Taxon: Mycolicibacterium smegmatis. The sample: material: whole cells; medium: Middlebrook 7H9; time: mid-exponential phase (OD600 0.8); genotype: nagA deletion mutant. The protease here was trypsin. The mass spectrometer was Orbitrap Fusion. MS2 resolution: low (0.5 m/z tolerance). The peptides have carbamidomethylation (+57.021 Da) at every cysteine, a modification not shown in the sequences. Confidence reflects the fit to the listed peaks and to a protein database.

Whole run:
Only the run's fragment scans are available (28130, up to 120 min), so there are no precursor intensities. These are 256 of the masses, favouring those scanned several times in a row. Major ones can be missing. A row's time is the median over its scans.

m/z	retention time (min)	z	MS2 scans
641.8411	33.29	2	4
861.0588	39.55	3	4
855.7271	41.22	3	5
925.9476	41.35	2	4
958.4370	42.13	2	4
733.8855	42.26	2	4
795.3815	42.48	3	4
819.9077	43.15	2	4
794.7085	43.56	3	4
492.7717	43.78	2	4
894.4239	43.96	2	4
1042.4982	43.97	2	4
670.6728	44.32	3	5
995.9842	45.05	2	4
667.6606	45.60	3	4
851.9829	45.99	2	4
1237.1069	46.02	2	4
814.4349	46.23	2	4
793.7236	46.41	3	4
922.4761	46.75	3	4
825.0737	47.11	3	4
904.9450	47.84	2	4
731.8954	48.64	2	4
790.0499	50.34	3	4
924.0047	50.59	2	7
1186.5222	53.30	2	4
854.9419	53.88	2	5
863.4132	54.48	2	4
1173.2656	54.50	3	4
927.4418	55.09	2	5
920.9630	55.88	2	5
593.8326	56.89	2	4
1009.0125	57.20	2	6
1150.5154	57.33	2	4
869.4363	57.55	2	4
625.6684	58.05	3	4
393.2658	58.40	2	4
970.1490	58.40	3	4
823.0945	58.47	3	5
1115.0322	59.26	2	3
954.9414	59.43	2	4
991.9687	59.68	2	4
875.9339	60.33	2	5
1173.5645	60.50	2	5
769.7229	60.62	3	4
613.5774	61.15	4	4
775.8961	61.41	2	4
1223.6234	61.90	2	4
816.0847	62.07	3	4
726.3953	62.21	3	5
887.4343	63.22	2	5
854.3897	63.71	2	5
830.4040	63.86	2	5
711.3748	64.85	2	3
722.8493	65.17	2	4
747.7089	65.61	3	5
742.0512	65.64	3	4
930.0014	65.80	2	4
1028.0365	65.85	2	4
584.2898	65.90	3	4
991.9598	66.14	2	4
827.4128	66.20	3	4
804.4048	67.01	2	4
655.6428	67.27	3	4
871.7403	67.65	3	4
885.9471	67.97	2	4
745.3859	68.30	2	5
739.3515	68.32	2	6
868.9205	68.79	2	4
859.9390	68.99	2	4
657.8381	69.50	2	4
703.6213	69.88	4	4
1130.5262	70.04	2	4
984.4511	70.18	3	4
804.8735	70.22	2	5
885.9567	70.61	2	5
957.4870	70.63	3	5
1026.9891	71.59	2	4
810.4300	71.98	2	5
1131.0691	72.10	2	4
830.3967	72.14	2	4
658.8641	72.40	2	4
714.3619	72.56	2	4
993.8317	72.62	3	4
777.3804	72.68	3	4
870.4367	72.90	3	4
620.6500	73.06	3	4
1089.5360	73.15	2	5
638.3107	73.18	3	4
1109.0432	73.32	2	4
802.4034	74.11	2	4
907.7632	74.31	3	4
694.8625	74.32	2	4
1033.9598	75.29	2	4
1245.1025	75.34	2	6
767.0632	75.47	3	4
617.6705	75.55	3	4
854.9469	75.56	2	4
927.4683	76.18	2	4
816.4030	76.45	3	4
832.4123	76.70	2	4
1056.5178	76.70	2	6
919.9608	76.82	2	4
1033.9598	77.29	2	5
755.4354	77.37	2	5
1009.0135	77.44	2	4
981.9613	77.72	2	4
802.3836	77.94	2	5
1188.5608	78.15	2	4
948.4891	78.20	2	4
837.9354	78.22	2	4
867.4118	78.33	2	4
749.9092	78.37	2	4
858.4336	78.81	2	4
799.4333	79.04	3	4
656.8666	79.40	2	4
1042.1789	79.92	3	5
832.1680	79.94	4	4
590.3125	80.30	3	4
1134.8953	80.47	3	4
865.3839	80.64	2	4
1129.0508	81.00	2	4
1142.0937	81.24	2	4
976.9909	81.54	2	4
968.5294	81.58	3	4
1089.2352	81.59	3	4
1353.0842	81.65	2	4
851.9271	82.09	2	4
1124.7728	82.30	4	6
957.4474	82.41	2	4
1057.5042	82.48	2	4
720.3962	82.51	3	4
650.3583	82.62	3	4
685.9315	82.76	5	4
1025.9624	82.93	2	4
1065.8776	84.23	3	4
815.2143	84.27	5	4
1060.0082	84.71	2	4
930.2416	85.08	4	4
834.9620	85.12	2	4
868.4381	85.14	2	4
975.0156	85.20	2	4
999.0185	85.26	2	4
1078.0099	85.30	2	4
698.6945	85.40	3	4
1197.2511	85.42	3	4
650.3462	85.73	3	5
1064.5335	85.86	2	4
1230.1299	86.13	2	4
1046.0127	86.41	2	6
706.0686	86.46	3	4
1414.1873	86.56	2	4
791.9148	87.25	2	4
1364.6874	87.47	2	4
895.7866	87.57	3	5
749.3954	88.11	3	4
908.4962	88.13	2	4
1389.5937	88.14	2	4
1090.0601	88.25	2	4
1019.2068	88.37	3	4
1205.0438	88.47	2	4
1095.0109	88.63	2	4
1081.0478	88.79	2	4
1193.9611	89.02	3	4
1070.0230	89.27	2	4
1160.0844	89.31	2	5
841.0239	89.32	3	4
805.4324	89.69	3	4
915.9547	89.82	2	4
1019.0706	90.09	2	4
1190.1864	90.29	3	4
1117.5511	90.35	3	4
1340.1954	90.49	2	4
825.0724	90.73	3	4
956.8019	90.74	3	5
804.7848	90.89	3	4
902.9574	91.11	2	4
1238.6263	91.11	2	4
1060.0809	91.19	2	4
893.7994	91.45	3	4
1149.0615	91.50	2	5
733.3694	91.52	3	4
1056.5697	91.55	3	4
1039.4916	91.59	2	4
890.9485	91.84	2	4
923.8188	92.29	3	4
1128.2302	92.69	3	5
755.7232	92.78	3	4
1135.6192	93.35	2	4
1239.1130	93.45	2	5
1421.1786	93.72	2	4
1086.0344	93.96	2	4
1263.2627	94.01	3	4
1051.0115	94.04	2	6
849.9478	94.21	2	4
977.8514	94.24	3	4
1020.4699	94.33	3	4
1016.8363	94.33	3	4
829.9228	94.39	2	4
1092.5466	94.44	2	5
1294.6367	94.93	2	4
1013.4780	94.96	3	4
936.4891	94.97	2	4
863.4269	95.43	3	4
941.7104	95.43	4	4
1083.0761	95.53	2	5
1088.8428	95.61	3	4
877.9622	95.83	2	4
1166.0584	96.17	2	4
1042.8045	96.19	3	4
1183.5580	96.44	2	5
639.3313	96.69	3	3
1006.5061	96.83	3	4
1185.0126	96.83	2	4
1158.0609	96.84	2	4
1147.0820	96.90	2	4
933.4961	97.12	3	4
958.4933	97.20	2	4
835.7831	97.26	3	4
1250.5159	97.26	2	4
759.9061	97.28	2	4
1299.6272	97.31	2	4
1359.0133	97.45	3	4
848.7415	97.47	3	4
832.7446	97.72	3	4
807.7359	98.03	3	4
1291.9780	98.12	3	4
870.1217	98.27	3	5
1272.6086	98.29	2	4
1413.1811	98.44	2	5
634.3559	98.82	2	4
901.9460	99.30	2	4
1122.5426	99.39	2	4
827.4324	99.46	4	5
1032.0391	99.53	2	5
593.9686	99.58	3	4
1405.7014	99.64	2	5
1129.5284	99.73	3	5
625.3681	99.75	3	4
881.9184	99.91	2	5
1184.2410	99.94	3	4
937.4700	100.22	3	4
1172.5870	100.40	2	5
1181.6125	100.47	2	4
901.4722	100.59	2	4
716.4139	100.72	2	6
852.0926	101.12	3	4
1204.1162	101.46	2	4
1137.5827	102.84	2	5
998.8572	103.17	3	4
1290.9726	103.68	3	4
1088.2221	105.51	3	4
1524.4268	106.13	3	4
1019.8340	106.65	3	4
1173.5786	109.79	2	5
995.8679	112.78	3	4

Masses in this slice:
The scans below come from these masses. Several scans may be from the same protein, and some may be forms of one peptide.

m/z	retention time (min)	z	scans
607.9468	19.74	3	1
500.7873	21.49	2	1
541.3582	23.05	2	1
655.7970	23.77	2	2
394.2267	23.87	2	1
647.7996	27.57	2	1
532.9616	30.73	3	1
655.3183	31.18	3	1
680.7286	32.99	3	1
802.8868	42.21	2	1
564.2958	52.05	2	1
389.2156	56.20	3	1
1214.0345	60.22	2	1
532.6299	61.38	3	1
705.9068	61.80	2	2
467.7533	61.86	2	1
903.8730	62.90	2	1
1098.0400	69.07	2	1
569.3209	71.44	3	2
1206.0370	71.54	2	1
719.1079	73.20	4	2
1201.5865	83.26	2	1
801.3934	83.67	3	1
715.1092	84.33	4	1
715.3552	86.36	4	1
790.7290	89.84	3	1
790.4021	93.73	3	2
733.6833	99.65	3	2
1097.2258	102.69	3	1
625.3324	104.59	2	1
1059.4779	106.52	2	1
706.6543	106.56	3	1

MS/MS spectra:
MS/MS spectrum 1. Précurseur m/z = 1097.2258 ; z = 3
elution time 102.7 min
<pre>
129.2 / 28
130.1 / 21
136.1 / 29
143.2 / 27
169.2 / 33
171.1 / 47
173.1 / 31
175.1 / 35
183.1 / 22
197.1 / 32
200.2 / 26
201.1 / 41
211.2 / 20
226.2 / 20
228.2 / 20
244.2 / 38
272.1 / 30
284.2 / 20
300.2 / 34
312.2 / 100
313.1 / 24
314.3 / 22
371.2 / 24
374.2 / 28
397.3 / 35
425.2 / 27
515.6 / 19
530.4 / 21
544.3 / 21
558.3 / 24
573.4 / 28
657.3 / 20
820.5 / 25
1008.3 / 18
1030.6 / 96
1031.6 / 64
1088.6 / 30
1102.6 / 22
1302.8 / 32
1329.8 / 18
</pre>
Peak assignments:
mz,ion
244.2,y2 +PK
544.3,y6
657.3,y7 +I
820.5,y8 +Y
1030.6,y10 +PI
171.1,b2 +VA
300.2,b3 +E
371.2,b4 +A
129.2,y1-H2O
226.2,y2-H2O
143.2,a2
272.1,a3
1088.6,a11
136.1,immonium Y
1031.6,y10 iso1
Candidate sequences:
- VAEATSGAEYHLNYLSEPVDIPIYIAASAPK, 90%

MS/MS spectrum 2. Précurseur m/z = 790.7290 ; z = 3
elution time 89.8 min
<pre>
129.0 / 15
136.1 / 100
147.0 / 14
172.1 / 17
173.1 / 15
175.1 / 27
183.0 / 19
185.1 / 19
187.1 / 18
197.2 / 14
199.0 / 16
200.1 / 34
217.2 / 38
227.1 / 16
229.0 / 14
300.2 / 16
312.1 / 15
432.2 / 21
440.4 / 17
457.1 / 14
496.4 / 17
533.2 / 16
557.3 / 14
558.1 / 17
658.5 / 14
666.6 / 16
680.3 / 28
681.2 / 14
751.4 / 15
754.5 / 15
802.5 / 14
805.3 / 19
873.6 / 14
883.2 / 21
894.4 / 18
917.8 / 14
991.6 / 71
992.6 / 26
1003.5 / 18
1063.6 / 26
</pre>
Peak assignments:
mz,ion
147.0,y1 +K
432.2,y4 +GNN
533.2,y5 +T
680.3,y6 +F
894.4,y8 +TI
991.6,y9 +P
496.4,y9(2+)
200.1,b2 +AQ
129.0,y1-H2O
183.0,b2-NH3
751.4,b8-H2O
172.1,a2
136.1,immonium Y
681.2,y6 iso1
992.6,y9 iso1
Candidate sequences:
- AQLGGDLNGGYYVAPTIFTGNNK, 90%

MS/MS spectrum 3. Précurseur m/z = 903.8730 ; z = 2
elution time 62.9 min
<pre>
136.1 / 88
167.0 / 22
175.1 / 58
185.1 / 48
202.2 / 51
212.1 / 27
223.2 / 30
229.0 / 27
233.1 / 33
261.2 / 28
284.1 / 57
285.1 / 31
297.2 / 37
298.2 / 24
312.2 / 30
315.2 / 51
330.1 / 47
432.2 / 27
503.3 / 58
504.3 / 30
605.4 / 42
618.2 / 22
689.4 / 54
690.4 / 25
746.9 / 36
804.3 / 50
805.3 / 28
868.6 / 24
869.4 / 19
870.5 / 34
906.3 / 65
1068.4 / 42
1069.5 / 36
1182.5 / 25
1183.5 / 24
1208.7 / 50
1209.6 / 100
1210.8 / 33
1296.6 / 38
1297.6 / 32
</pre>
Peak assignments:
mz,ion
175.1,y1 +R
432.2,y3 +AW
503.3,y4 +A
618.2,y5 +D
689.4,y6 +A
804.3,y7 +D
1068.4,y9 +YT
1182.5,y10 +N
1296.6,y11 +N
261.2,b2 +EM
330.1,b3-H2O
233.1,a2
136.1,immonium Y
690.4,y6 iso1
805.3,y7 iso1
1069.5,y9 iso1
1297.6,y11 iso1
Candidate sequences:
- EMSYNNYTDADAAWR, 99%

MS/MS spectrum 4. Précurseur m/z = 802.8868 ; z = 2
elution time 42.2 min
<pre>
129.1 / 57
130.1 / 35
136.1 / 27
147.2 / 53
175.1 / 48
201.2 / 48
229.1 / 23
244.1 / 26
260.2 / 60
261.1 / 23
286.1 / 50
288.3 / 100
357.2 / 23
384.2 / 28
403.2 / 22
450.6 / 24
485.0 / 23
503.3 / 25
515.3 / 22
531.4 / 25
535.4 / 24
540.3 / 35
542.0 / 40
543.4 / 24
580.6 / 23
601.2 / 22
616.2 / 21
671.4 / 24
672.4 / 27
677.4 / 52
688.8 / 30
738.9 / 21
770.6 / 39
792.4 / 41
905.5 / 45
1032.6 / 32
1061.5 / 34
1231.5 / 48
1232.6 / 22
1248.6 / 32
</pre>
Peak assignments:
mz,ion
175.1,y1 +R
288.3,y2 +L
403.2,y3 +D
540.3,y4 +H
677.4,y5 +H
792.4,y6 +D
905.5,y7 +I
1248.6,y10 +DEV
688.8,y12(2+) +GA
229.1,b2 +DL
286.1,b3 +G
357.2,b4 +A
601.2,b6 +DE
201.2,a2
672.4,a7
Candidate sequences:
- DLGADEVIDHHDLR, 99%

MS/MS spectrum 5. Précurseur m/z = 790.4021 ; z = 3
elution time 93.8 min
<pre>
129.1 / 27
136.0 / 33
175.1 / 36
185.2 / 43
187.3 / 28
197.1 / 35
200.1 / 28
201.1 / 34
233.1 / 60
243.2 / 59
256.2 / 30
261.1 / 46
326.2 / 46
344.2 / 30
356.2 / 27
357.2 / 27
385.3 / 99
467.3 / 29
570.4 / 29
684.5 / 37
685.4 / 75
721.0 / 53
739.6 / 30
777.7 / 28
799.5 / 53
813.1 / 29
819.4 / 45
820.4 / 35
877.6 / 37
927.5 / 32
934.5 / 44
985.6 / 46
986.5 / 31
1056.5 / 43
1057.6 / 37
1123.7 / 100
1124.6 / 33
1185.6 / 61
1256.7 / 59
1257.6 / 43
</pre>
Peak assignments:
mz,ion
175.1,y1 +R
385.3,y3 +PI
570.4,y5 +GK
684.5,y6 +N
799.5,y7 +D
985.6,y8 +W
1056.5,y9 +A
1185.6,y10 +E
1256.7,y11 +A
685.4,y12(2+) +L
721.0,y13(2+) +A
777.7,y14(2+) +L
813.1,y15(2+) +A
877.6,y16(2+) +E
934.5,y17(2+) +L
261.1,b2 +ME
233.1,a2
986.5,y8 iso1
1257.6,y11 iso1
Candidate sequences:
- MEQNLEALALAEAWDNGKPIR, 99%

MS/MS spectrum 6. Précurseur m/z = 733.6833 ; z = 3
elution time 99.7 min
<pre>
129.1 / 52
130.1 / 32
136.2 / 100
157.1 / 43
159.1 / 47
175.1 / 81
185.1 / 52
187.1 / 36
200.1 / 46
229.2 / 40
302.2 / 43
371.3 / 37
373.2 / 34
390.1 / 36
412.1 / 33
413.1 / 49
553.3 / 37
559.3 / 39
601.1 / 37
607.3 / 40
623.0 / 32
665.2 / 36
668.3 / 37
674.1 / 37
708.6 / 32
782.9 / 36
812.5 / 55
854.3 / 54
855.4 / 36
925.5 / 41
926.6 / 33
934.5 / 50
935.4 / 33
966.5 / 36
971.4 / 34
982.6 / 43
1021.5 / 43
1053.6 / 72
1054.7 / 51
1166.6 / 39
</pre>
Peak assignments:
mz,ion
390.1,y3 +QDK
553.3,y4 +Y
668.3,y5 +D
854.3,y7 +AD
982.6,y8 +Q
1053.6,y9 +A
1166.6,y10 +L
185.1,b2 +SP
412.1,b4 +NI
559.3,b5 +F
934.5,b8 +FNN
129.1,y1-H2O
157.1,a2
136.2,immonium Y
855.4,y7 iso1
935.4,b8 iso1
1054.7,y9 iso1
Candidate sequences:
- SPNIFFNNVLAQADDYQDK, 99%

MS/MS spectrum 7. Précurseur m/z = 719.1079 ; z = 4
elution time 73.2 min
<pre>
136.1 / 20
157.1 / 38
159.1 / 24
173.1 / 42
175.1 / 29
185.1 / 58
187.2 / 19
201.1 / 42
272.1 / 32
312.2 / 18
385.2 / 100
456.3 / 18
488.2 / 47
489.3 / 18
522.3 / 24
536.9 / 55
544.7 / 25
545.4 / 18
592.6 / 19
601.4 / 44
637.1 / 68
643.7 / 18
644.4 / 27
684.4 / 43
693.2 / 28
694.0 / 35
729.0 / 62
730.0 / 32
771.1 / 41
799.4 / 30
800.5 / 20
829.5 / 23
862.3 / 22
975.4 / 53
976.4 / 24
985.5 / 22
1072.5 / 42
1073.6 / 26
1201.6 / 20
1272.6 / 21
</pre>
Peak assignments:
mz,ion
175.1,y1 +R
385.2,y3 +PI
684.4,y6 +NGK
799.4,y7 +D
985.5,y8 +W
1072.5,y9 +S
536.9,y9(2+)
1201.6,y10 +E
601.4,y10(2+)
1272.6,y11 +A
637.1,y11(2+)
693.2,y12(2+) +L
729.0,y13(2+) +A
185.1,b2 +IA
456.3,b4 +DR
975.4,b8
488.2,b8(2+)
544.7,b9(2+) +L
272.1,a3
157.1,a2 or y1-H2O
159.1,immonium W
800.5,y7 iso1
976.4,b8 iso1
1073.6,y9 iso1
Candidate sequences:
- IADRM[Oxidation]EENLESIALAESWDNGKPIR, 99%

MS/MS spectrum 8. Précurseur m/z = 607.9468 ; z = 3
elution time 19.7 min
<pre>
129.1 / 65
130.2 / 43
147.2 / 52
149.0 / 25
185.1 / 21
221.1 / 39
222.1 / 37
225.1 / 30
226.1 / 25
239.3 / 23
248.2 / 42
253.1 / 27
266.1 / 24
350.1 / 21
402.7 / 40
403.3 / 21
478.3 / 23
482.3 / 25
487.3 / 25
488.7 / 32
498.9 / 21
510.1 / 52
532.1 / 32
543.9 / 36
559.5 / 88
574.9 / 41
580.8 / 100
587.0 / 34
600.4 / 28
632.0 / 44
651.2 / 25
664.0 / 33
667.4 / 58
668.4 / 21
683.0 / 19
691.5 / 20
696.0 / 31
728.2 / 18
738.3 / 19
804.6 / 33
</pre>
Peak assignments:
mz,ion
147.2,y1 +K
248.2,y2 +T
667.4,y5 +YQQ
804.6,y6 +H
664.0,y10(2+)
728.2,y11(2+) +K
510.1,b8(2+)
559.5,b13(3+)
129.1,y1-H2O
487.3,y4-NH3
350.1,b3-H2O
478.3,b4-H2O
668.4,y5 iso1
Candidate sequences:
- ETHKM[Oxidation]M[Oxidation]LDHYQQTK, 99%

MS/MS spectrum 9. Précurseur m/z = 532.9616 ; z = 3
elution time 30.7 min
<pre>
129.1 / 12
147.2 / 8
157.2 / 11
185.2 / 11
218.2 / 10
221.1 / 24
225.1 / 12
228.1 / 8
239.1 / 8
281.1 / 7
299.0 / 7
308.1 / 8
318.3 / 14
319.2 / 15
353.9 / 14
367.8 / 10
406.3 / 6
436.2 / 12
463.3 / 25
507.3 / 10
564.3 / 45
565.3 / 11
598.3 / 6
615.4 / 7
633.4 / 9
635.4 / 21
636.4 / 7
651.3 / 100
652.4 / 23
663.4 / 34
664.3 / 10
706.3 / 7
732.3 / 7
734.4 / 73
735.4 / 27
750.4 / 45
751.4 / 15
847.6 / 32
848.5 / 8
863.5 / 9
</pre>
Peak assignments:
mz,ion
147.2,y1 +K
218.2,y2 +A
319.2,y3 +T
406.3,y4 +S
463.3,y5 +G
651.3,y7 +ST
750.4,y8 +V
863.5,y9 +I
308.1,b3 +GLH
436.2,b4 +Q
507.3,b5 +A
663.4,b7 +GV
734.4,b8 +A
367.8,b8(2+)
847.6,b9 +I
129.1,y1-H2O
633.4,y7-H2O
635.4,a7
564.3,y6 or b6
652.4,y7 iso1
664.3,b7 iso1
735.4,b8 iso1
751.4,y8 iso1
848.5,b9 iso1
Candidate sequences:
- GLHQAGVAIVSTGSTAK, 99%

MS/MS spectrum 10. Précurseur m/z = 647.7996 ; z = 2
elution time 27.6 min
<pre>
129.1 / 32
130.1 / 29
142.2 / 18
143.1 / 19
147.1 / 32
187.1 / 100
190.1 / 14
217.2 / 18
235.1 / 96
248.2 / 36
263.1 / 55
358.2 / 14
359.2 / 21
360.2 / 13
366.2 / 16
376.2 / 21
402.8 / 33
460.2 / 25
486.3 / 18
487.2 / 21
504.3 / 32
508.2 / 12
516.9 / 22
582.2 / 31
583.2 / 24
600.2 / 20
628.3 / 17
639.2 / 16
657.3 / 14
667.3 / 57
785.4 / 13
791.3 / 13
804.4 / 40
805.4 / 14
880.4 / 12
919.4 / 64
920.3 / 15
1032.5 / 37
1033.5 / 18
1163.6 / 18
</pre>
Against scan 8, the neutral mass is about 527.23 Da lighter. Shared peaks include scan 8's y1, y2, y5 and y6.
Peak assignments:
mz,ion
147.1,y1 +K
248.2,y2 +T
504.3,y4 +QQ
667.3,y5 +Y
804.4,y6 +H
402.8,y6(2+)
919.4,y7 +D
1032.5,y8 +L
516.9,y8(2+)
1163.6,y9 +M
582.2,y9(2+)
263.1,b2 +MM
628.3,b5 +LDH
791.3,b6 +Y
129.1,y1-H2O
359.2,y3-NH3
486.3,y4-H2O
487.2,y4-NH3
235.1,a2
600.2,a5
358.2,b3-H2O or y3-H2O
376.2,b3 or y3
460.2,y7(2+) or b7(2+)
805.4,y6 iso1
920.3,y7 iso1
1033.5,y8 iso1
Candidate sequences:
- MMLDHYQQTK, 99%

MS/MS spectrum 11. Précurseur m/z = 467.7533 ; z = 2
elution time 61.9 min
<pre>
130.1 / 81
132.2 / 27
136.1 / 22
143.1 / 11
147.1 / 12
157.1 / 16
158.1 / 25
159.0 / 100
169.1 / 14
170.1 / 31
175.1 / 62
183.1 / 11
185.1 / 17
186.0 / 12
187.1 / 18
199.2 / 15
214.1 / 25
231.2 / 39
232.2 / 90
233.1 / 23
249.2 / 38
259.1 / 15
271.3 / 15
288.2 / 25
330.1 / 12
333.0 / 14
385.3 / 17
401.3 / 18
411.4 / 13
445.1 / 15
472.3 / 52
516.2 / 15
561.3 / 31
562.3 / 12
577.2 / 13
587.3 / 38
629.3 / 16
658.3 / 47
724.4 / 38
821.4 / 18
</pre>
Peak assignments:
mz,ion
175.1,y1 +R
288.2,y2 +L
401.3,y3 +L
472.3,y4 +A
587.3,y5 +D
658.3,y6 +A
157.1,y1-H2O
158.1,y1-NH3
271.3,y2-NH3
259.1,b2-H2O
330.1,b3-H2O
445.1,b4-H2O
516.2,b5-H2O
629.3,b6-H2O
249.2,a2
Candidate sequences:
- EFADALLR, 99%

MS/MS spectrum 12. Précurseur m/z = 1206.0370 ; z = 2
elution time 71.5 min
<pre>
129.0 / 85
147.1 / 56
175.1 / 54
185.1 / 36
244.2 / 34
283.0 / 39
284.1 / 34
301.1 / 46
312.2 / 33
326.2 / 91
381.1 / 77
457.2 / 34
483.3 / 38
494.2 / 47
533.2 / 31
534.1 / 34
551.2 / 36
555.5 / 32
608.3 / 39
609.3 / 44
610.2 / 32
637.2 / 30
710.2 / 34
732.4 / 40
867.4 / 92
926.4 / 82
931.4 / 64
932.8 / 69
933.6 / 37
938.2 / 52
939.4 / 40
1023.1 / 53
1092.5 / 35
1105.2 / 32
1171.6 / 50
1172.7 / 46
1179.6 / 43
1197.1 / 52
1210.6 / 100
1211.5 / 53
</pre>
Peak assignments:
mz,ion
147.1,y1 +K
551.2,y4 +QFE
867.4,y7 +SND
1210.6,y11
301.1,b3 +QGD
494.2,b5-NH3
608.3,b6-H2O
609.3,b6-NH3
483.3,a5
1197.1,precursor-H2O(2+)
1211.5,y11 iso1
Candidate sequences:
- QGDPLDTETMIGSQASNDQFEK, 90%

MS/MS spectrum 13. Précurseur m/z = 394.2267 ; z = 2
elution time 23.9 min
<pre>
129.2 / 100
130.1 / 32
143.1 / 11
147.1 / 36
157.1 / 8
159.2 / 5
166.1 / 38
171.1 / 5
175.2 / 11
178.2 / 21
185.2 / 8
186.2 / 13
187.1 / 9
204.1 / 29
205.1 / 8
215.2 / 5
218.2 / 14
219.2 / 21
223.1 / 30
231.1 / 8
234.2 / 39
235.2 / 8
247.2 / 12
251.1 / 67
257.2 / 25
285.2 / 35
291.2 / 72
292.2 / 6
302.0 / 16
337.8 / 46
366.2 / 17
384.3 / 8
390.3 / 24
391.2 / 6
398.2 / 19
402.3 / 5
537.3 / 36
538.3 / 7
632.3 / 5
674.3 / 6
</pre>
Peak assignments:
mz,ion
147.1,y1 +K
204.1,y2 +G
291.2,y3 +S
390.3,y4 +V
537.3,y5 +F
674.3,y6 +H
337.8,y6(2+)
251.1,b2 +LH
398.2,b3 +F
129.2,y1-H2O
186.2,y2-H2O
223.1,a2
391.2,y4 iso1
538.3,y5 iso1
Candidate sequences:
- LHFVSGK, 99%

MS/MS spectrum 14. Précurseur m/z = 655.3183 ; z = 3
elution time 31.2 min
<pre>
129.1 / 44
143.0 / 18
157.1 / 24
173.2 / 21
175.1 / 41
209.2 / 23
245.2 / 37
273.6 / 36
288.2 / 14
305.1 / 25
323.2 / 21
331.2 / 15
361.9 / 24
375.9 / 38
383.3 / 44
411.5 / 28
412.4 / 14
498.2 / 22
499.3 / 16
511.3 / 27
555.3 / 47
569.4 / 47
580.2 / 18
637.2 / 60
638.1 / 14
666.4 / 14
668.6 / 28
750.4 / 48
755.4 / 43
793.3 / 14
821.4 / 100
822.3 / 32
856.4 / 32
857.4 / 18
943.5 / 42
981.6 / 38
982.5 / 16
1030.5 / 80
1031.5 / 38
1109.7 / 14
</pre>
Peak assignments:
mz,ion
175.1,y1 +R
383.3,y3 +AH
498.2,y4 +D
569.4,y5 +A
668.6,y6 +V
755.4,y7 +S
856.4,y8 +T
943.5,y9 +S
1030.5,y10 +S
209.2,b2 +HA
323.2,b3 +N
637.2,b6 +PCG
750.4,b7 +I
375.9,b7(2+)
411.5,b8(2+) +A
511.3,b10(2+) +IS
157.1,y1-H2O
305.1,b3-H2O
793.3,a8
580.2,b5 or y17-H2O(3+)
821.4,b8 or y16(2+)
638.1,b6 iso1
857.4,y8 iso1
1031.5,y10 iso1
Candidate sequences:
- HANPCGIAISSTSVADAHR, 99%

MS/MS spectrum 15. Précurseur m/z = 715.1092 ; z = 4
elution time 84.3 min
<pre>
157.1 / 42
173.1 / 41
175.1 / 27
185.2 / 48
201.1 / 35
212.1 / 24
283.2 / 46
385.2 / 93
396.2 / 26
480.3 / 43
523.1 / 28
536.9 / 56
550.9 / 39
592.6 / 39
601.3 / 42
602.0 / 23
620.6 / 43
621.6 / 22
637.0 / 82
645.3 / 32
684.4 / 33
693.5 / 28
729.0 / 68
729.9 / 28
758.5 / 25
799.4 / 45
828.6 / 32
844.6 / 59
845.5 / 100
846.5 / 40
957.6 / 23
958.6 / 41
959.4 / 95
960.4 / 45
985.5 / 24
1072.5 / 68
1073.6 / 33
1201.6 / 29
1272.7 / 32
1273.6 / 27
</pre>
Compared with scan 7, the neutral mass is about 15.99 Da lighter. Recurring here: that scan's y3, y6, y7, y8, y11, y11(2+), y12(2+) and y13(2+). Moved by the same mass, divided by the ion's charge: scan 7's b8 to 959.4, b8(2+) to 480.3.
Peak assignments:
mz,ion
175.1,y1 +R
385.2,y3 +PI
684.4,y6 +NGK
799.4,y7 +D
985.5,y8 +W
1272.7,y11 +AES
637.0,y11(2+)
693.5,y12(2+) +L
729.0,y13(2+) +A
185.2,b2 +IA
845.5,b7
959.4,b8 +N
480.3,b8(2+)
645.3,b11(2+) +LES
157.1,a2 or y1-H2O
536.9,b9(2+) or y9(2+)
601.3,b10(2+) or y10(2+)
828.6,y15(2+) or b15(2+)
1072.5,y9 or b9
1201.6,y10 or b10
846.5,b7 iso1
960.4,b8 iso1
1273.6,y11 iso1
Candidate sequences:
- IADRMEENLESIALAESWDNGKPIR, 99%

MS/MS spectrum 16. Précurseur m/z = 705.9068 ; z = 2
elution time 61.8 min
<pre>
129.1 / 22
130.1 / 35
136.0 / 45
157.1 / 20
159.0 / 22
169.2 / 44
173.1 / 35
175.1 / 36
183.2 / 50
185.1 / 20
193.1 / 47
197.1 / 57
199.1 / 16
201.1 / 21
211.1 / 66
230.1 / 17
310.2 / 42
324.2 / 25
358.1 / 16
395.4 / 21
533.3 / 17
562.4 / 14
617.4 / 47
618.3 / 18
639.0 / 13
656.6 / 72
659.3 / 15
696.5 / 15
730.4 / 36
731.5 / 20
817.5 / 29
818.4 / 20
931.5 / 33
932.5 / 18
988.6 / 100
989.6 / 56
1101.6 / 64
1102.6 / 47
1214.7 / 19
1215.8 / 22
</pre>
Peak assignments:
mz,ion
175.1,y1 +R
617.4,y7
730.4,y8 +L
817.5,y9 +S
931.5,y10 +N
988.6,y11 +G
1101.6,y12 +L
1214.7,y13 +L
656.6,y14(2+) +P
197.1,b2 +VP
310.2,b3 +L
157.1,y1-H2O
169.2,a2
395.4,a4
618.3,y7 iso1
731.5,y8 iso1
932.5,y10 iso1
989.6,y11 iso1
1102.6,y12 iso1
Candidate sequences:
- VPLLGNSLGGGTAVR, 99%

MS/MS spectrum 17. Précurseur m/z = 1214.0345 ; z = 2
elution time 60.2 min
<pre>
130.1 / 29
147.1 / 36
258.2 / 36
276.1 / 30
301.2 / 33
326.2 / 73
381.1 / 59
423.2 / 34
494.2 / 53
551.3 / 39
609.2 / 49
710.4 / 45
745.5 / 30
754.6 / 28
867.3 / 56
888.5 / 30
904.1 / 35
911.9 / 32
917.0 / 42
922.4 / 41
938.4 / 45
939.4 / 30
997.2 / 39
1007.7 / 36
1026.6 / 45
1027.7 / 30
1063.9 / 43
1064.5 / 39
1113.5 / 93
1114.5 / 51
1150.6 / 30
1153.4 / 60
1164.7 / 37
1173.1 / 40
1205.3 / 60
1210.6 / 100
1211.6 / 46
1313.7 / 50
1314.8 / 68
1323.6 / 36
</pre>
Against scan 12, the neutral mass is about 15.99 Da heavier. Recurring here: that scan's b3, y1, y4, y7 and y11.
Peak assignments:
mz,ion
147.1,y1 +K
276.1,y2 +E
423.2,y3 +F
551.3,y4 +Q
867.3,y7 +SND
938.4,y8 +A
1153.4,y10 +SQ
1210.6,y11 +G
1323.6,y12 +I
1063.9,y19(2+)
301.2,b3 +QGD
130.1,y1-NH3
381.1,b4-NH3
494.2,b5-NH3
609.2,b6-NH3
710.4,b7-NH3
1205.3,precursor-H2O(2+)
1211.6,y11 iso1
Candidate sequences:
- QGDPLDTETM[Oxidation]IGSQASNDQFEK, 90%

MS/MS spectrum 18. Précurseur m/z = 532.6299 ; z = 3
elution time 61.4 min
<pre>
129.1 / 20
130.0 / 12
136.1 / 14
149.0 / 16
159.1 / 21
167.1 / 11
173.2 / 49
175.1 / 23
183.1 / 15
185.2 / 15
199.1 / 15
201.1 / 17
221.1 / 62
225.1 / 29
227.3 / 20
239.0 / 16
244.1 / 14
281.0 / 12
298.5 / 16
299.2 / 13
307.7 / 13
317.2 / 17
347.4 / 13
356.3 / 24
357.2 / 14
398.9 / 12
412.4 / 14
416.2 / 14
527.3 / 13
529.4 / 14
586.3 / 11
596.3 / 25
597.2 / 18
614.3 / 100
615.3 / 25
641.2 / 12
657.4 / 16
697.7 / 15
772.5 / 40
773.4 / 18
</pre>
Peak assignments:
mz,ion
317.2,y3 +AVK
159.1,y3(2+)
416.2,y4 +V
529.4,y5 +L
657.4,y7 +GA
772.5,y8 +D
201.1,b3(2+) +EDR
614.3,b5 +VN
307.7,b5(2+)
356.3,b6(2+) +P
129.1,y1-H2O
299.2,y3-H2O
596.3,b5-H2O
586.3,a5
615.3,b5 iso1
773.4,y8 iso1
Candidate sequences:
- EDRVNPLDGALVAVK, 99%

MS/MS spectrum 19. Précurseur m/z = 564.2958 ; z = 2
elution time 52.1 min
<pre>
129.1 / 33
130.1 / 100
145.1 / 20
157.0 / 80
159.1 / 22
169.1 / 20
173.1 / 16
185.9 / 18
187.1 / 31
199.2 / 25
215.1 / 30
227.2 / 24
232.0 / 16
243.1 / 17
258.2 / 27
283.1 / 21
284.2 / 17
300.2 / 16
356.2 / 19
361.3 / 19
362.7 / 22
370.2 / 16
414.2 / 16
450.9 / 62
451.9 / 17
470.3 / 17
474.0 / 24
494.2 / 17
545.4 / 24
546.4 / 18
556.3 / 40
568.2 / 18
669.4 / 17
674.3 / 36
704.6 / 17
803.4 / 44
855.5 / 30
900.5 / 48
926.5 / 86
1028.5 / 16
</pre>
Peak assignments:
mz,ion
361.3,y2 +WR
545.4,y4 +IA
674.3,y5 +E
803.4,y6 +E
900.5,y7 +P
450.9,y7(2+)
1028.5,y9 +GA
157.0,b2 +VG
414.2,y3-H2O
129.1,a2
159.1,immonium W
Candidate sequences:
- VGAPEEIAWR, 99%

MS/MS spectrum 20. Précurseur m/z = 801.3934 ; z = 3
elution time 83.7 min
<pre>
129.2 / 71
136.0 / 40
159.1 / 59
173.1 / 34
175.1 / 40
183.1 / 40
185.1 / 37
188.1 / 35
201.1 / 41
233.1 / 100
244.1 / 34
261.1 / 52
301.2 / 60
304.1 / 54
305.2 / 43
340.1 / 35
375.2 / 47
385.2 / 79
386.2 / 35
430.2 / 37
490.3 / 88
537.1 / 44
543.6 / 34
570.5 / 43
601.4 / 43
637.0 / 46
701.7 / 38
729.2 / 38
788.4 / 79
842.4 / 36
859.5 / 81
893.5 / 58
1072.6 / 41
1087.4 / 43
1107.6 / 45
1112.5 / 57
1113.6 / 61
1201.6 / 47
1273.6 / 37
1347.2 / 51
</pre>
Against scan 15, this peptide measures about 455.25 Da lighter. Recurring here: scan 15's y1, y3, y11(2+) and y13(2+).
Peak assignments:
mz,ion
175.1,y1 +R
385.2,y3 +PI
570.5,y5 +GK
1072.6,y9
637.0,y11(2+) +AE
729.2,y13(2+) +AL
893.5,y16(2+) +ESI
261.1,b2 +ME
233.1,a2
601.4,y10(2+) or b11(2+)
1201.6,y10 or b11
159.1,immonium W
Candidate sequences:
- MEENLESIALAESWDNGKPIR, 90%

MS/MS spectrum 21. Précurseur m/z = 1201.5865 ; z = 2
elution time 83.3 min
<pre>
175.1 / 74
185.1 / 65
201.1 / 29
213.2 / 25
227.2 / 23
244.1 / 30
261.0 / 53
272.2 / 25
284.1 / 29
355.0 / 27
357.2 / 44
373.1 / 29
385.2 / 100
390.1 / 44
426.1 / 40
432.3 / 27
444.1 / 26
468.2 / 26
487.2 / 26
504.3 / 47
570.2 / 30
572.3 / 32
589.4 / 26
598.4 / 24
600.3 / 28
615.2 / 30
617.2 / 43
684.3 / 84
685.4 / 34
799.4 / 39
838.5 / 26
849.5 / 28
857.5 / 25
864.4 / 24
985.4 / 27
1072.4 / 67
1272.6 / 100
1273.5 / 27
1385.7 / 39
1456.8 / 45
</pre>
Same neutral mass as scan 20, at another charge and at about the same time. Shared peaks include that scan's b2, y1, y3, y5 and y9.
Peak assignments:
mz,ion
175.1,y1 +R
385.2,y3 +PI
570.2,y5 +GK
684.3,y6 +N
799.4,y7 +D
985.4,y8 +W
1072.4,y9 +S
1272.6,y11 +AE
1385.7,y12 +L
1456.8,y13 +A
261.0,b2 +ME
390.1,b3 +E
504.3,b4 +N
617.2,b5 +L
373.1,b3-NH3
487.2,b4-NH3
600.3,b5-NH3
589.4,a5
685.4,y6 iso1
1273.5,y11 iso1
Candidate sequences:
- MEENLESIALAESWDNGKPIR, 99%

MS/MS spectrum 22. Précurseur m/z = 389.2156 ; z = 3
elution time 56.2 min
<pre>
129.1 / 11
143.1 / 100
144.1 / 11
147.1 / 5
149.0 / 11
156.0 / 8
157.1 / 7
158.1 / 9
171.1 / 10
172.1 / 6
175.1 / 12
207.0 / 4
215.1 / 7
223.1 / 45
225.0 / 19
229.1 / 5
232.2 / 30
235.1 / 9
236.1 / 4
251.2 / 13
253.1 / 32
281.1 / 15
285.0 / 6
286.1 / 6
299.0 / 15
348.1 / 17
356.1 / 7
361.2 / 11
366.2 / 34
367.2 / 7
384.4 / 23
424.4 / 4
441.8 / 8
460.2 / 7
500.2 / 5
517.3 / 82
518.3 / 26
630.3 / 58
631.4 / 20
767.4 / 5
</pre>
Peak assignments:
mz,ion
175.1,y1 +R
232.2,y2 +G
361.2,y3 +E
460.2,y4 +V
517.3,y5 +G
630.3,y6 +L
767.4,y7 +H
384.4,y7(2+)
441.8,y8(2+) +D
171.1,b2 +GL
158.1,y1-NH3
215.1,y2-NH3
500.2,y5-NH3
143.1,a2
Candidate sequences:
- GLLDHLGVEGR, 99%

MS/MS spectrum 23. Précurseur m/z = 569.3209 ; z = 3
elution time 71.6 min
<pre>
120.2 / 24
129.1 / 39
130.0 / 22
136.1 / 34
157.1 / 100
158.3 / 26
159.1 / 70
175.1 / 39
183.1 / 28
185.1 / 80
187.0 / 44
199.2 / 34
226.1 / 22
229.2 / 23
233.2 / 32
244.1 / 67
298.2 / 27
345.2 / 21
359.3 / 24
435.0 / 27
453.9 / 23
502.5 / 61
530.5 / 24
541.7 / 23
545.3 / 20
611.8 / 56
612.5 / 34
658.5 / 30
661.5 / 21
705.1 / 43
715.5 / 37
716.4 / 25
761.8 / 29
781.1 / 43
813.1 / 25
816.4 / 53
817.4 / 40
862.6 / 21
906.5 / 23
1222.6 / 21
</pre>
Peak assignments:
mz,ion
175.1,y1 +R
359.3,y3 +LA
545.3,y5 +AD
658.5,y6 +L
715.5,y7 +G
816.4,y8 +T
530.5,y10(2+) +DK
1222.6,y11 +Y
611.8,y11(2+)
661.5,y12(2+) +V
705.1,y13(2+) +S
761.8,y14(2+) +I
185.1,b2 +AL
298.2,b3 +I
229.2,y2-NH3
157.1,a2 or y1-H2O
136.1,immonium Y
Candidate sequences:
- ALISVYDKTGLADLAR, 99%

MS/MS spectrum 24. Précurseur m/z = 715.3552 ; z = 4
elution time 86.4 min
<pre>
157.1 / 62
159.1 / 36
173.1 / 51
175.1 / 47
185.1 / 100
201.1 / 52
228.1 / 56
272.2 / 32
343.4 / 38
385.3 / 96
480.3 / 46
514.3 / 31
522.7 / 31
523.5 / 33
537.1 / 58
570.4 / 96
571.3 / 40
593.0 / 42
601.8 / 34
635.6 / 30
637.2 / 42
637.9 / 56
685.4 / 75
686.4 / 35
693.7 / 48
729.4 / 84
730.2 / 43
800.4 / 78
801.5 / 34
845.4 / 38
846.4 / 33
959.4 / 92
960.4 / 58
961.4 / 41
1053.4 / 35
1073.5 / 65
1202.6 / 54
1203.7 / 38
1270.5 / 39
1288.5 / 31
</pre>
Compared with scan 15, the neutral mass is about 0.98 Da heavier. Recurring here: scan 15's b2, b7, b8, b8(2+), y1, y3, y12(2+) and y13(2+).
Peak assignments:
mz,ion
175.1,y1 +R
385.3,y3 +PI
570.4,y5 +GK
685.4,y6 +N[Deamidated]
343.4,y6(2+)
800.4,y7 +D
1073.5,y9 +SW
1202.6,y10 +E
693.7,y12(2+) +LA
729.4,y13(2+) +A
185.1,b2 +IA
845.4,b7
959.4,b8 +N
480.3,b8(2+)
1288.5,b11 +LES
635.6,b11-H2O(2+)
272.2,a3
157.1,a2 or y1-H2O
159.1,immonium W
571.3,y5 iso1
686.4,y6 iso1
801.5,y7 iso1
960.4,b8 iso1
1203.7,y10 iso1
Candidate sequences:
- IADRMEENLESIALAESWDN[Deamidated]GKPIR, 95%

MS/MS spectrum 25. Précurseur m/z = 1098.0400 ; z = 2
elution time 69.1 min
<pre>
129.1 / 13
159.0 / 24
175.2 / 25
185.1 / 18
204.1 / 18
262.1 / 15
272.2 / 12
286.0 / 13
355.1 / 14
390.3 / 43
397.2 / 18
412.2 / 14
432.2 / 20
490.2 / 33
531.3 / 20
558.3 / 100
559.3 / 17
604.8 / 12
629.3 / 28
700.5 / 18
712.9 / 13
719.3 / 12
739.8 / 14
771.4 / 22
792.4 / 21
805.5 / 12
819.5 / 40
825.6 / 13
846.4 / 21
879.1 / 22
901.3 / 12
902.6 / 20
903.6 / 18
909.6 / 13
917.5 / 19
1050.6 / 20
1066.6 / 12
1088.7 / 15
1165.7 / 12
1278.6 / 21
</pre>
Peak assignments:
mz,ion
204.1,y2 +GK
390.3,y3 +W
558.3,y5 +PA
629.3,y6 +A
700.5,y7 +A
771.4,y8 +A
1050.6,y11 +AAH
1165.7,y12 +D
1278.6,y13 +L
175.2,b2 +SS
490.2,b5 +EAD
846.4,b8 +IDK
917.5,b9 +A
712.9,b14(2+)
819.5,b17(2+) +AAA
129.1,y1-H2O
286.0,b3-H2O
159.0,immonium W
559.3,y5 iso1
Candidate sequences:
- SSEADIDKALDAAHAAAPAWGK, 99%

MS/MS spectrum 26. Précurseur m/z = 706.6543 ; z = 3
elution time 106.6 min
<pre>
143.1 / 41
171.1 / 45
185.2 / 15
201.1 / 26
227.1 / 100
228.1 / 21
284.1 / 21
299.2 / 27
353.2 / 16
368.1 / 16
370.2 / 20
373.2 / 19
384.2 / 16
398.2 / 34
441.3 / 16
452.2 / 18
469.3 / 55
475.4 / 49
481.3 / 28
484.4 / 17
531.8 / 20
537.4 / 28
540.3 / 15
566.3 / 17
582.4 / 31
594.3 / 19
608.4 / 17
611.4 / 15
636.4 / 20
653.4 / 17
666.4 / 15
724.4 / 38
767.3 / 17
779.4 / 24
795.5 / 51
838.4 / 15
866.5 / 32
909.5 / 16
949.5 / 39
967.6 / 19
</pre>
Peak assignments:
mz,ion
537.4,y4
767.3,y6 +DD
838.4,y7 +A
909.5,y8 +A
967.6,y17(2+)
185.2,b2 +SP
299.2,b3 +N
373.2,y3-NH3
384.2,y6(2+) or a4
Candidate sequences:
- SPNIFFSDVMAAADDFQDK, 90%

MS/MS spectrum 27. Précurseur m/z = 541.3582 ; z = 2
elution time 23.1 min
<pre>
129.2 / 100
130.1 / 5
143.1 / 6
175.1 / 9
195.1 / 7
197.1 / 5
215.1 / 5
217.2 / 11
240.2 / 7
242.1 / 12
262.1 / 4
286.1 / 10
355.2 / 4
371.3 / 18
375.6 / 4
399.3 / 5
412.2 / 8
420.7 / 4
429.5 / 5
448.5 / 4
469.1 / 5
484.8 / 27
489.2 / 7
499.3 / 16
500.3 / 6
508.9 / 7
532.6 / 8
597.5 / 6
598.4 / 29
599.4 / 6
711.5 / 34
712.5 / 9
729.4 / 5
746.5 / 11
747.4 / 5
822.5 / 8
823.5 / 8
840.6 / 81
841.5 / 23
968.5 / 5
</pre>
Peak assignments:
mz,ion
499.3,y4
598.4,y5 +V
711.5,y6 +I
840.6,y7 +E
420.7,y7(2+)
968.5,y8 +K
484.8,y8(2+)
242.1,b2 +IK
371.3,b3 +E
129.2,y1-H2O
822.5,y7-H2O
823.5,y7-NH3
532.6,precursor-H2O(2+)
500.3,y4 iso1
599.4,y5 iso1
712.5,y6 iso1
841.5,y7 iso1
Candidate sequences:
- IKEIVVRPK, 99%

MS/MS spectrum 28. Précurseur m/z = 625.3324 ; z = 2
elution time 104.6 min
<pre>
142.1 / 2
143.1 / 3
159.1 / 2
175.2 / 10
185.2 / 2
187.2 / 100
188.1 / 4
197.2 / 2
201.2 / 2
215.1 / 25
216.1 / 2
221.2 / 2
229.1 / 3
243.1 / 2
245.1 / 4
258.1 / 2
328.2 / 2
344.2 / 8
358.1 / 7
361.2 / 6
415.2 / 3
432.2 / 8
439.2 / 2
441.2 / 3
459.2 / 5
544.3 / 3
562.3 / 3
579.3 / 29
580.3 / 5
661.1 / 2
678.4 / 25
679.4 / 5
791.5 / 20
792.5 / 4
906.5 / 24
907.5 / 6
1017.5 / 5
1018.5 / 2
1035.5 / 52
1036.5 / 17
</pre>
Peak assignments:
mz,ion
175.2,y1 +R
361.2,y2 +W
432.2,y3 +A
579.3,y4 +F
678.4,y5 +V
791.5,y6 +L
906.5,y7 +D
1035.5,y8 +E
215.1,b2 +TL
344.2,b3 +E
459.2,b4 +D
415.2,y3-NH3
562.3,y4-NH3
1017.5,y8-H2O
197.2,b2-H2O
441.2,b4-H2O
187.2,a2
544.3,a5
159.1,immonium W
580.3,y4 iso1
679.4,y5 iso1
792.5,y6 iso1
907.5,y7 iso1
1036.5,y8 iso1
Candidate sequences:
- TLEDLVFAWR, 99%

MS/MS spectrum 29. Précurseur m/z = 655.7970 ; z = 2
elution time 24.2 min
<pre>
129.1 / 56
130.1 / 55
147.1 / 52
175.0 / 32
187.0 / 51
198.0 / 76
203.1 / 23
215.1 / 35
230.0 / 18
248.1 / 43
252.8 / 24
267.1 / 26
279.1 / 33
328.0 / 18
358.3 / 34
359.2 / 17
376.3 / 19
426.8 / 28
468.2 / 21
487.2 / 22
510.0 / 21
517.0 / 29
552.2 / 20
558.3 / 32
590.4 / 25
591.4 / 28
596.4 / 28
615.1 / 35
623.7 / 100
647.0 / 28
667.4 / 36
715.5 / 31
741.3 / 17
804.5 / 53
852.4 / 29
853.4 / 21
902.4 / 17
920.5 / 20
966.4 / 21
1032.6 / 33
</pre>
Compared with scan 10, the neutral mass is about 15.99 Da heavier. Recurring here: that scan's y1, y2, y5, y6, y8 and y8(2+). Moved by the same mass, divided by the ion's charge: scan 10's b2 to 279.1, y9(2+) to 590.4.
Peak assignments:
mz,ion
147.1,y1 +K
248.1,y2 +T
376.3,y3 +Q
667.4,y5 +YQ
804.5,y6 +H
1032.6,y8 +LD
517.0,y8(2+)
590.4,y9(2+) +M[Oxidation]
279.1,b2 +MM[Oxidation]
129.1,y1-H2O
358.3,y3-H2O
902.4,y7-NH3
647.0,precursor-H2O(2+)
Candidate sequences:
- MM[Oxidation]LDHYQQTK, 90%
- M[Oxidation]MLDHYQQTK, 10%
Same sequence; the site is what is uncertain.

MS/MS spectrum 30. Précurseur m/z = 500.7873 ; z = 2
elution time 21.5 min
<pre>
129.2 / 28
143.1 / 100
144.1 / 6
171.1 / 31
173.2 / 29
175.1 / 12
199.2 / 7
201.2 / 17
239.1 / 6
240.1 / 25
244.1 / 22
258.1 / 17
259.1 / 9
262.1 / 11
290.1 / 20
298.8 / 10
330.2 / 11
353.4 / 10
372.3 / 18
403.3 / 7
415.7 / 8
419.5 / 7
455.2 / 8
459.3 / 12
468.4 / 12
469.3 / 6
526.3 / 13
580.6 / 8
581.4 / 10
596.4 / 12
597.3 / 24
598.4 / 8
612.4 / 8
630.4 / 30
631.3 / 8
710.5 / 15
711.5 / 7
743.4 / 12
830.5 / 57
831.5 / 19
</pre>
Peak assignments:
mz,ion
244.1,y2 +PK
372.3,y3 +K
630.4,y5 +EE
743.4,y6 +L
830.5,y7 +S
415.7,y7(2+)
171.1,b2 +AV
258.1,b3 +S
129.2,y1-H2O
612.4,y5-H2O
240.1,b3-H2O
143.1,a2
631.3,y5 iso1
831.5,y7 iso1
Candidate sequences:
- AVSLEEKPK, 99%

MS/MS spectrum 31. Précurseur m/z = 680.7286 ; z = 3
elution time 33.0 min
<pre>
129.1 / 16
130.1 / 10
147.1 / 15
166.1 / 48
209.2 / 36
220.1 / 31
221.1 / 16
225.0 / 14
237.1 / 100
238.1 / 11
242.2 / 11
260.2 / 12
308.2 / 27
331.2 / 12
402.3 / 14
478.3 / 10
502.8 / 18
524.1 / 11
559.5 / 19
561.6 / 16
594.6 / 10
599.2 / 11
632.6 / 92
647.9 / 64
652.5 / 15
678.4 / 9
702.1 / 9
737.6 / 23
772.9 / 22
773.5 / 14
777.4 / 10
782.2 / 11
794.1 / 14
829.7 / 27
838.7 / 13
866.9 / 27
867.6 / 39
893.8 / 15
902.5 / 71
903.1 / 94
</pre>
Peak assignments:
mz,ion
147.1,y1 +K
260.2,y2 +L
331.2,y3 +A
166.1,y3(2+)
402.3,y4 +A
652.5,y6 +HL
632.6,y11(2+)
782.2,y14(2+) +LAD
838.7,y15(2+) +L
559.5,y15(3+)
866.9,y16(2+) +G
902.5,y17(2+) +A
647.9,y18(3+) +H
237.1,b2 +VH
308.2,b3 +A
478.3,b5 +GL
777.4,b8 +LAD
594.6,b17(3+)
129.1,y1-H2O
242.2,y2-H2O
209.2,a2
Candidate sequences:
- VHAGLLADTRKPEHLAALK, 99%

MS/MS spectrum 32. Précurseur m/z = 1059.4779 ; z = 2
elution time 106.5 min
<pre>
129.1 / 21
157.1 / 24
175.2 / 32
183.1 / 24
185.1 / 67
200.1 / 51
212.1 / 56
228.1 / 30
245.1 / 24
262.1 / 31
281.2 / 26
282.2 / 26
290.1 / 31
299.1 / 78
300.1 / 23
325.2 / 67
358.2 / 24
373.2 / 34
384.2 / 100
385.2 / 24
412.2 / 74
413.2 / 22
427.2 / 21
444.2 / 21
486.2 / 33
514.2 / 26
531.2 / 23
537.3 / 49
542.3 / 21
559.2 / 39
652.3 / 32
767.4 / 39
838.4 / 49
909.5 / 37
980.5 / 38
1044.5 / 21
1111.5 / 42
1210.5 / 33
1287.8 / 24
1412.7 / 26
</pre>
Same neutral mass as scan 26, at another charge and at about the same time. Recurring here: scan 26's b2, b3, y4, y6, y7 and y8.
Peak assignments:
mz,ion
262.1,y2 +DK
537.3,y4 +FQ
652.3,y5 +D
767.4,y6 +D
838.4,y7 +A
909.5,y8 +A
980.5,y9 +A
1111.5,y10 +M
1210.5,y11 +V
1412.7,y13 +SD
185.1,b2 +SP
299.1,b3 +N
412.2,b4 +I
559.2,b5 +F
129.1,y1-H2O
245.1,y2-NH3
373.2,y3-NH3
281.2,b3-H2O
282.2,b3-NH3
542.3,b5-NH3
157.1,a2
384.2,a4
531.2,a5
413.2,b4 iso1
Candidate sequences:
- SPNIFFSDVMAAADDFQDK, 99%

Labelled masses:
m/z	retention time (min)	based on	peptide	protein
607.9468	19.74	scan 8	ETHKM[Oxidation]M[Oxidation]LDHYQQTK	Probable aldehyde dehydrogenase (A0QSN7)
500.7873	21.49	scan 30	AVSLEEKPK	rmlA
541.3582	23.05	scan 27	IKEIVVRPK	Anion-transporting ATPase (I7FME3)
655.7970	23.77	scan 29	MM[Oxidation]LDHYQQTK (site uncertain)	Probable aldehyde dehydrogenase (A0QSN7)
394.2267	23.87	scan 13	LHFVSGK	Anion-transporting ATPase (I7FME3)
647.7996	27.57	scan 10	MMLDHYQQTK	Probable aldehyde dehydrogenase (A0QSN7)
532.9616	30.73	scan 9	GLHQAGVAIVSTGSTAK	purH
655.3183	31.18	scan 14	HANPCGIAISSTSVADAHR	purH
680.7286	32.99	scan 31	VHAGLLADTRKPEHLAALK	purH
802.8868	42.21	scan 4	DLGADEVIDHHDLR	Zinc-type alcohol dehydrogenase-like protein (A0R2M2)
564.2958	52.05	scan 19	VGAPEEIAWR	rmlA
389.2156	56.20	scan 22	GLLDHLGVEGR	2-hydroxy-6-ketonona-2,4-dienedioic acid hydrolase (A0R523)
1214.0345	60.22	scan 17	QGDPLDTETM[Oxidation]IGSQASNDQFEK	a variant or close relative of Probable aldehyde dehydrogenase (A0QSN7)
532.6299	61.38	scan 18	EDRVNPLDGALVAVK	2-hydroxy-6-ketonona-2,4-dienedioic acid hydrolase (A0R523)
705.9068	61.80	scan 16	VPLLGNSLGGGTAVR	2-hydroxy-6-ketonona-2,4-dienedioic acid hydrolase (A0R523)
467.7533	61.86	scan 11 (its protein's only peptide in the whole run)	EFADALLR	Soj/para-related protein (I7FHW4) (rests on one peptide)
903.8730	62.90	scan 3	EMSYNNYTDADAAWR	purH
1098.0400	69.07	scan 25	SSEADIDKALDAAHAAAPAWGK	Probable aldehyde dehydrogenase (A0QSN7)
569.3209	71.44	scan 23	ALISVYDKTGLADLAR	purH
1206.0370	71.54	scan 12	QGDPLDTETMIGSQASNDQFEK	a variant or close relative of Probable aldehyde dehydrogenase (A0QSN7)
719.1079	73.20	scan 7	IADRM[Oxidation]EENLESIALAESWDNGKPIR	Probable aldehyde dehydrogenase (A0QSN7)
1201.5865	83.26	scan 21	MEENLESIALAESWDNGKPIR	Probable aldehyde dehydrogenase (A0QSN7)
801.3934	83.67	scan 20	MEENLESIALAESWDNGKPIR	Probable aldehyde dehydrogenase (A0QSN7)
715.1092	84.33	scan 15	IADRMEENLESIALAESWDNGKPIR	Probable aldehyde dehydrogenase (A0QSN7)
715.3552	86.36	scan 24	IADRMEENLESIALAESWDN[Deamidated]GKPIR	Probable aldehyde dehydrogenase (A0QSN7)
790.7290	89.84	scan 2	AQLGGDLNGGYYVAPTIFTGNNK	Probable aldehyde dehydrogenase (A0QSN7)
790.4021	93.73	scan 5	MEQNLEALALAEAWDNGKPIR	a variant or close relative of Probable aldehyde dehydrogenase (A0QSN7)
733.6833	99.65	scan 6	SPNIFFNNVLAQADDYQDK	Probable aldehyde dehydrogenase (A0QSN7)
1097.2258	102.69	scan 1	VAEATSGAEYHLNYLSEPVDIPIYIAASAPK	5,10-methylenetetrahydromethanopterin reductase (A0QV58)
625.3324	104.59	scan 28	TLEDLVFAWR	purH
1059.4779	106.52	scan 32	SPNIFFSDVMAAADDFQDK	a variant or close relative of Probable aldehyde dehydrogenase (A0QSN7)
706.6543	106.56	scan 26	SPNIFFSDVMAAADDFQDK	a variant or close relative of Probable aldehyde dehydrogenase (A0QSN7)

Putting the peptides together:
- Scans 2, 5, 6, 7, 8, 10, 12, 15, 17, 20, 21, 24, 25, 26, 29 and 32: 10 peptides of Probable aldehyde dehydrogenase (MSMEG_1543, A0QSN7) or of its close relatives.
- Scans 3, 9, 14, 23, 28 and 31: 6 peptides of Bifunctional purine biosynthesis protein PurH (purH, I7GFE4). These scans cover residues 10-42, 75-93, 259-273, 288-306 and 414-423 of its 527 residues.
- Scans 13 and 27: 2 peptides of Anion-transporting ATPase (MSMEI_6033, I7FME3). These scans cover residues 22-28 and 140-148 of its 344 residues.
- Scans 16, 18 and 22: 3 peptides of 2-hydroxy-6-ketonona-2,4-dienedioic acid hydrolase (MSMEG_6037, A0R523). These scans cover residues 100-125 and 243-257 of its 292 residues.
- Scans 19 and 30: 2 peptides of Glucose-1-phosphate thymidylyltransferase (rmlA, A0QPF9). These scans cover residues 153-161 and 247-256 of its 288 residues.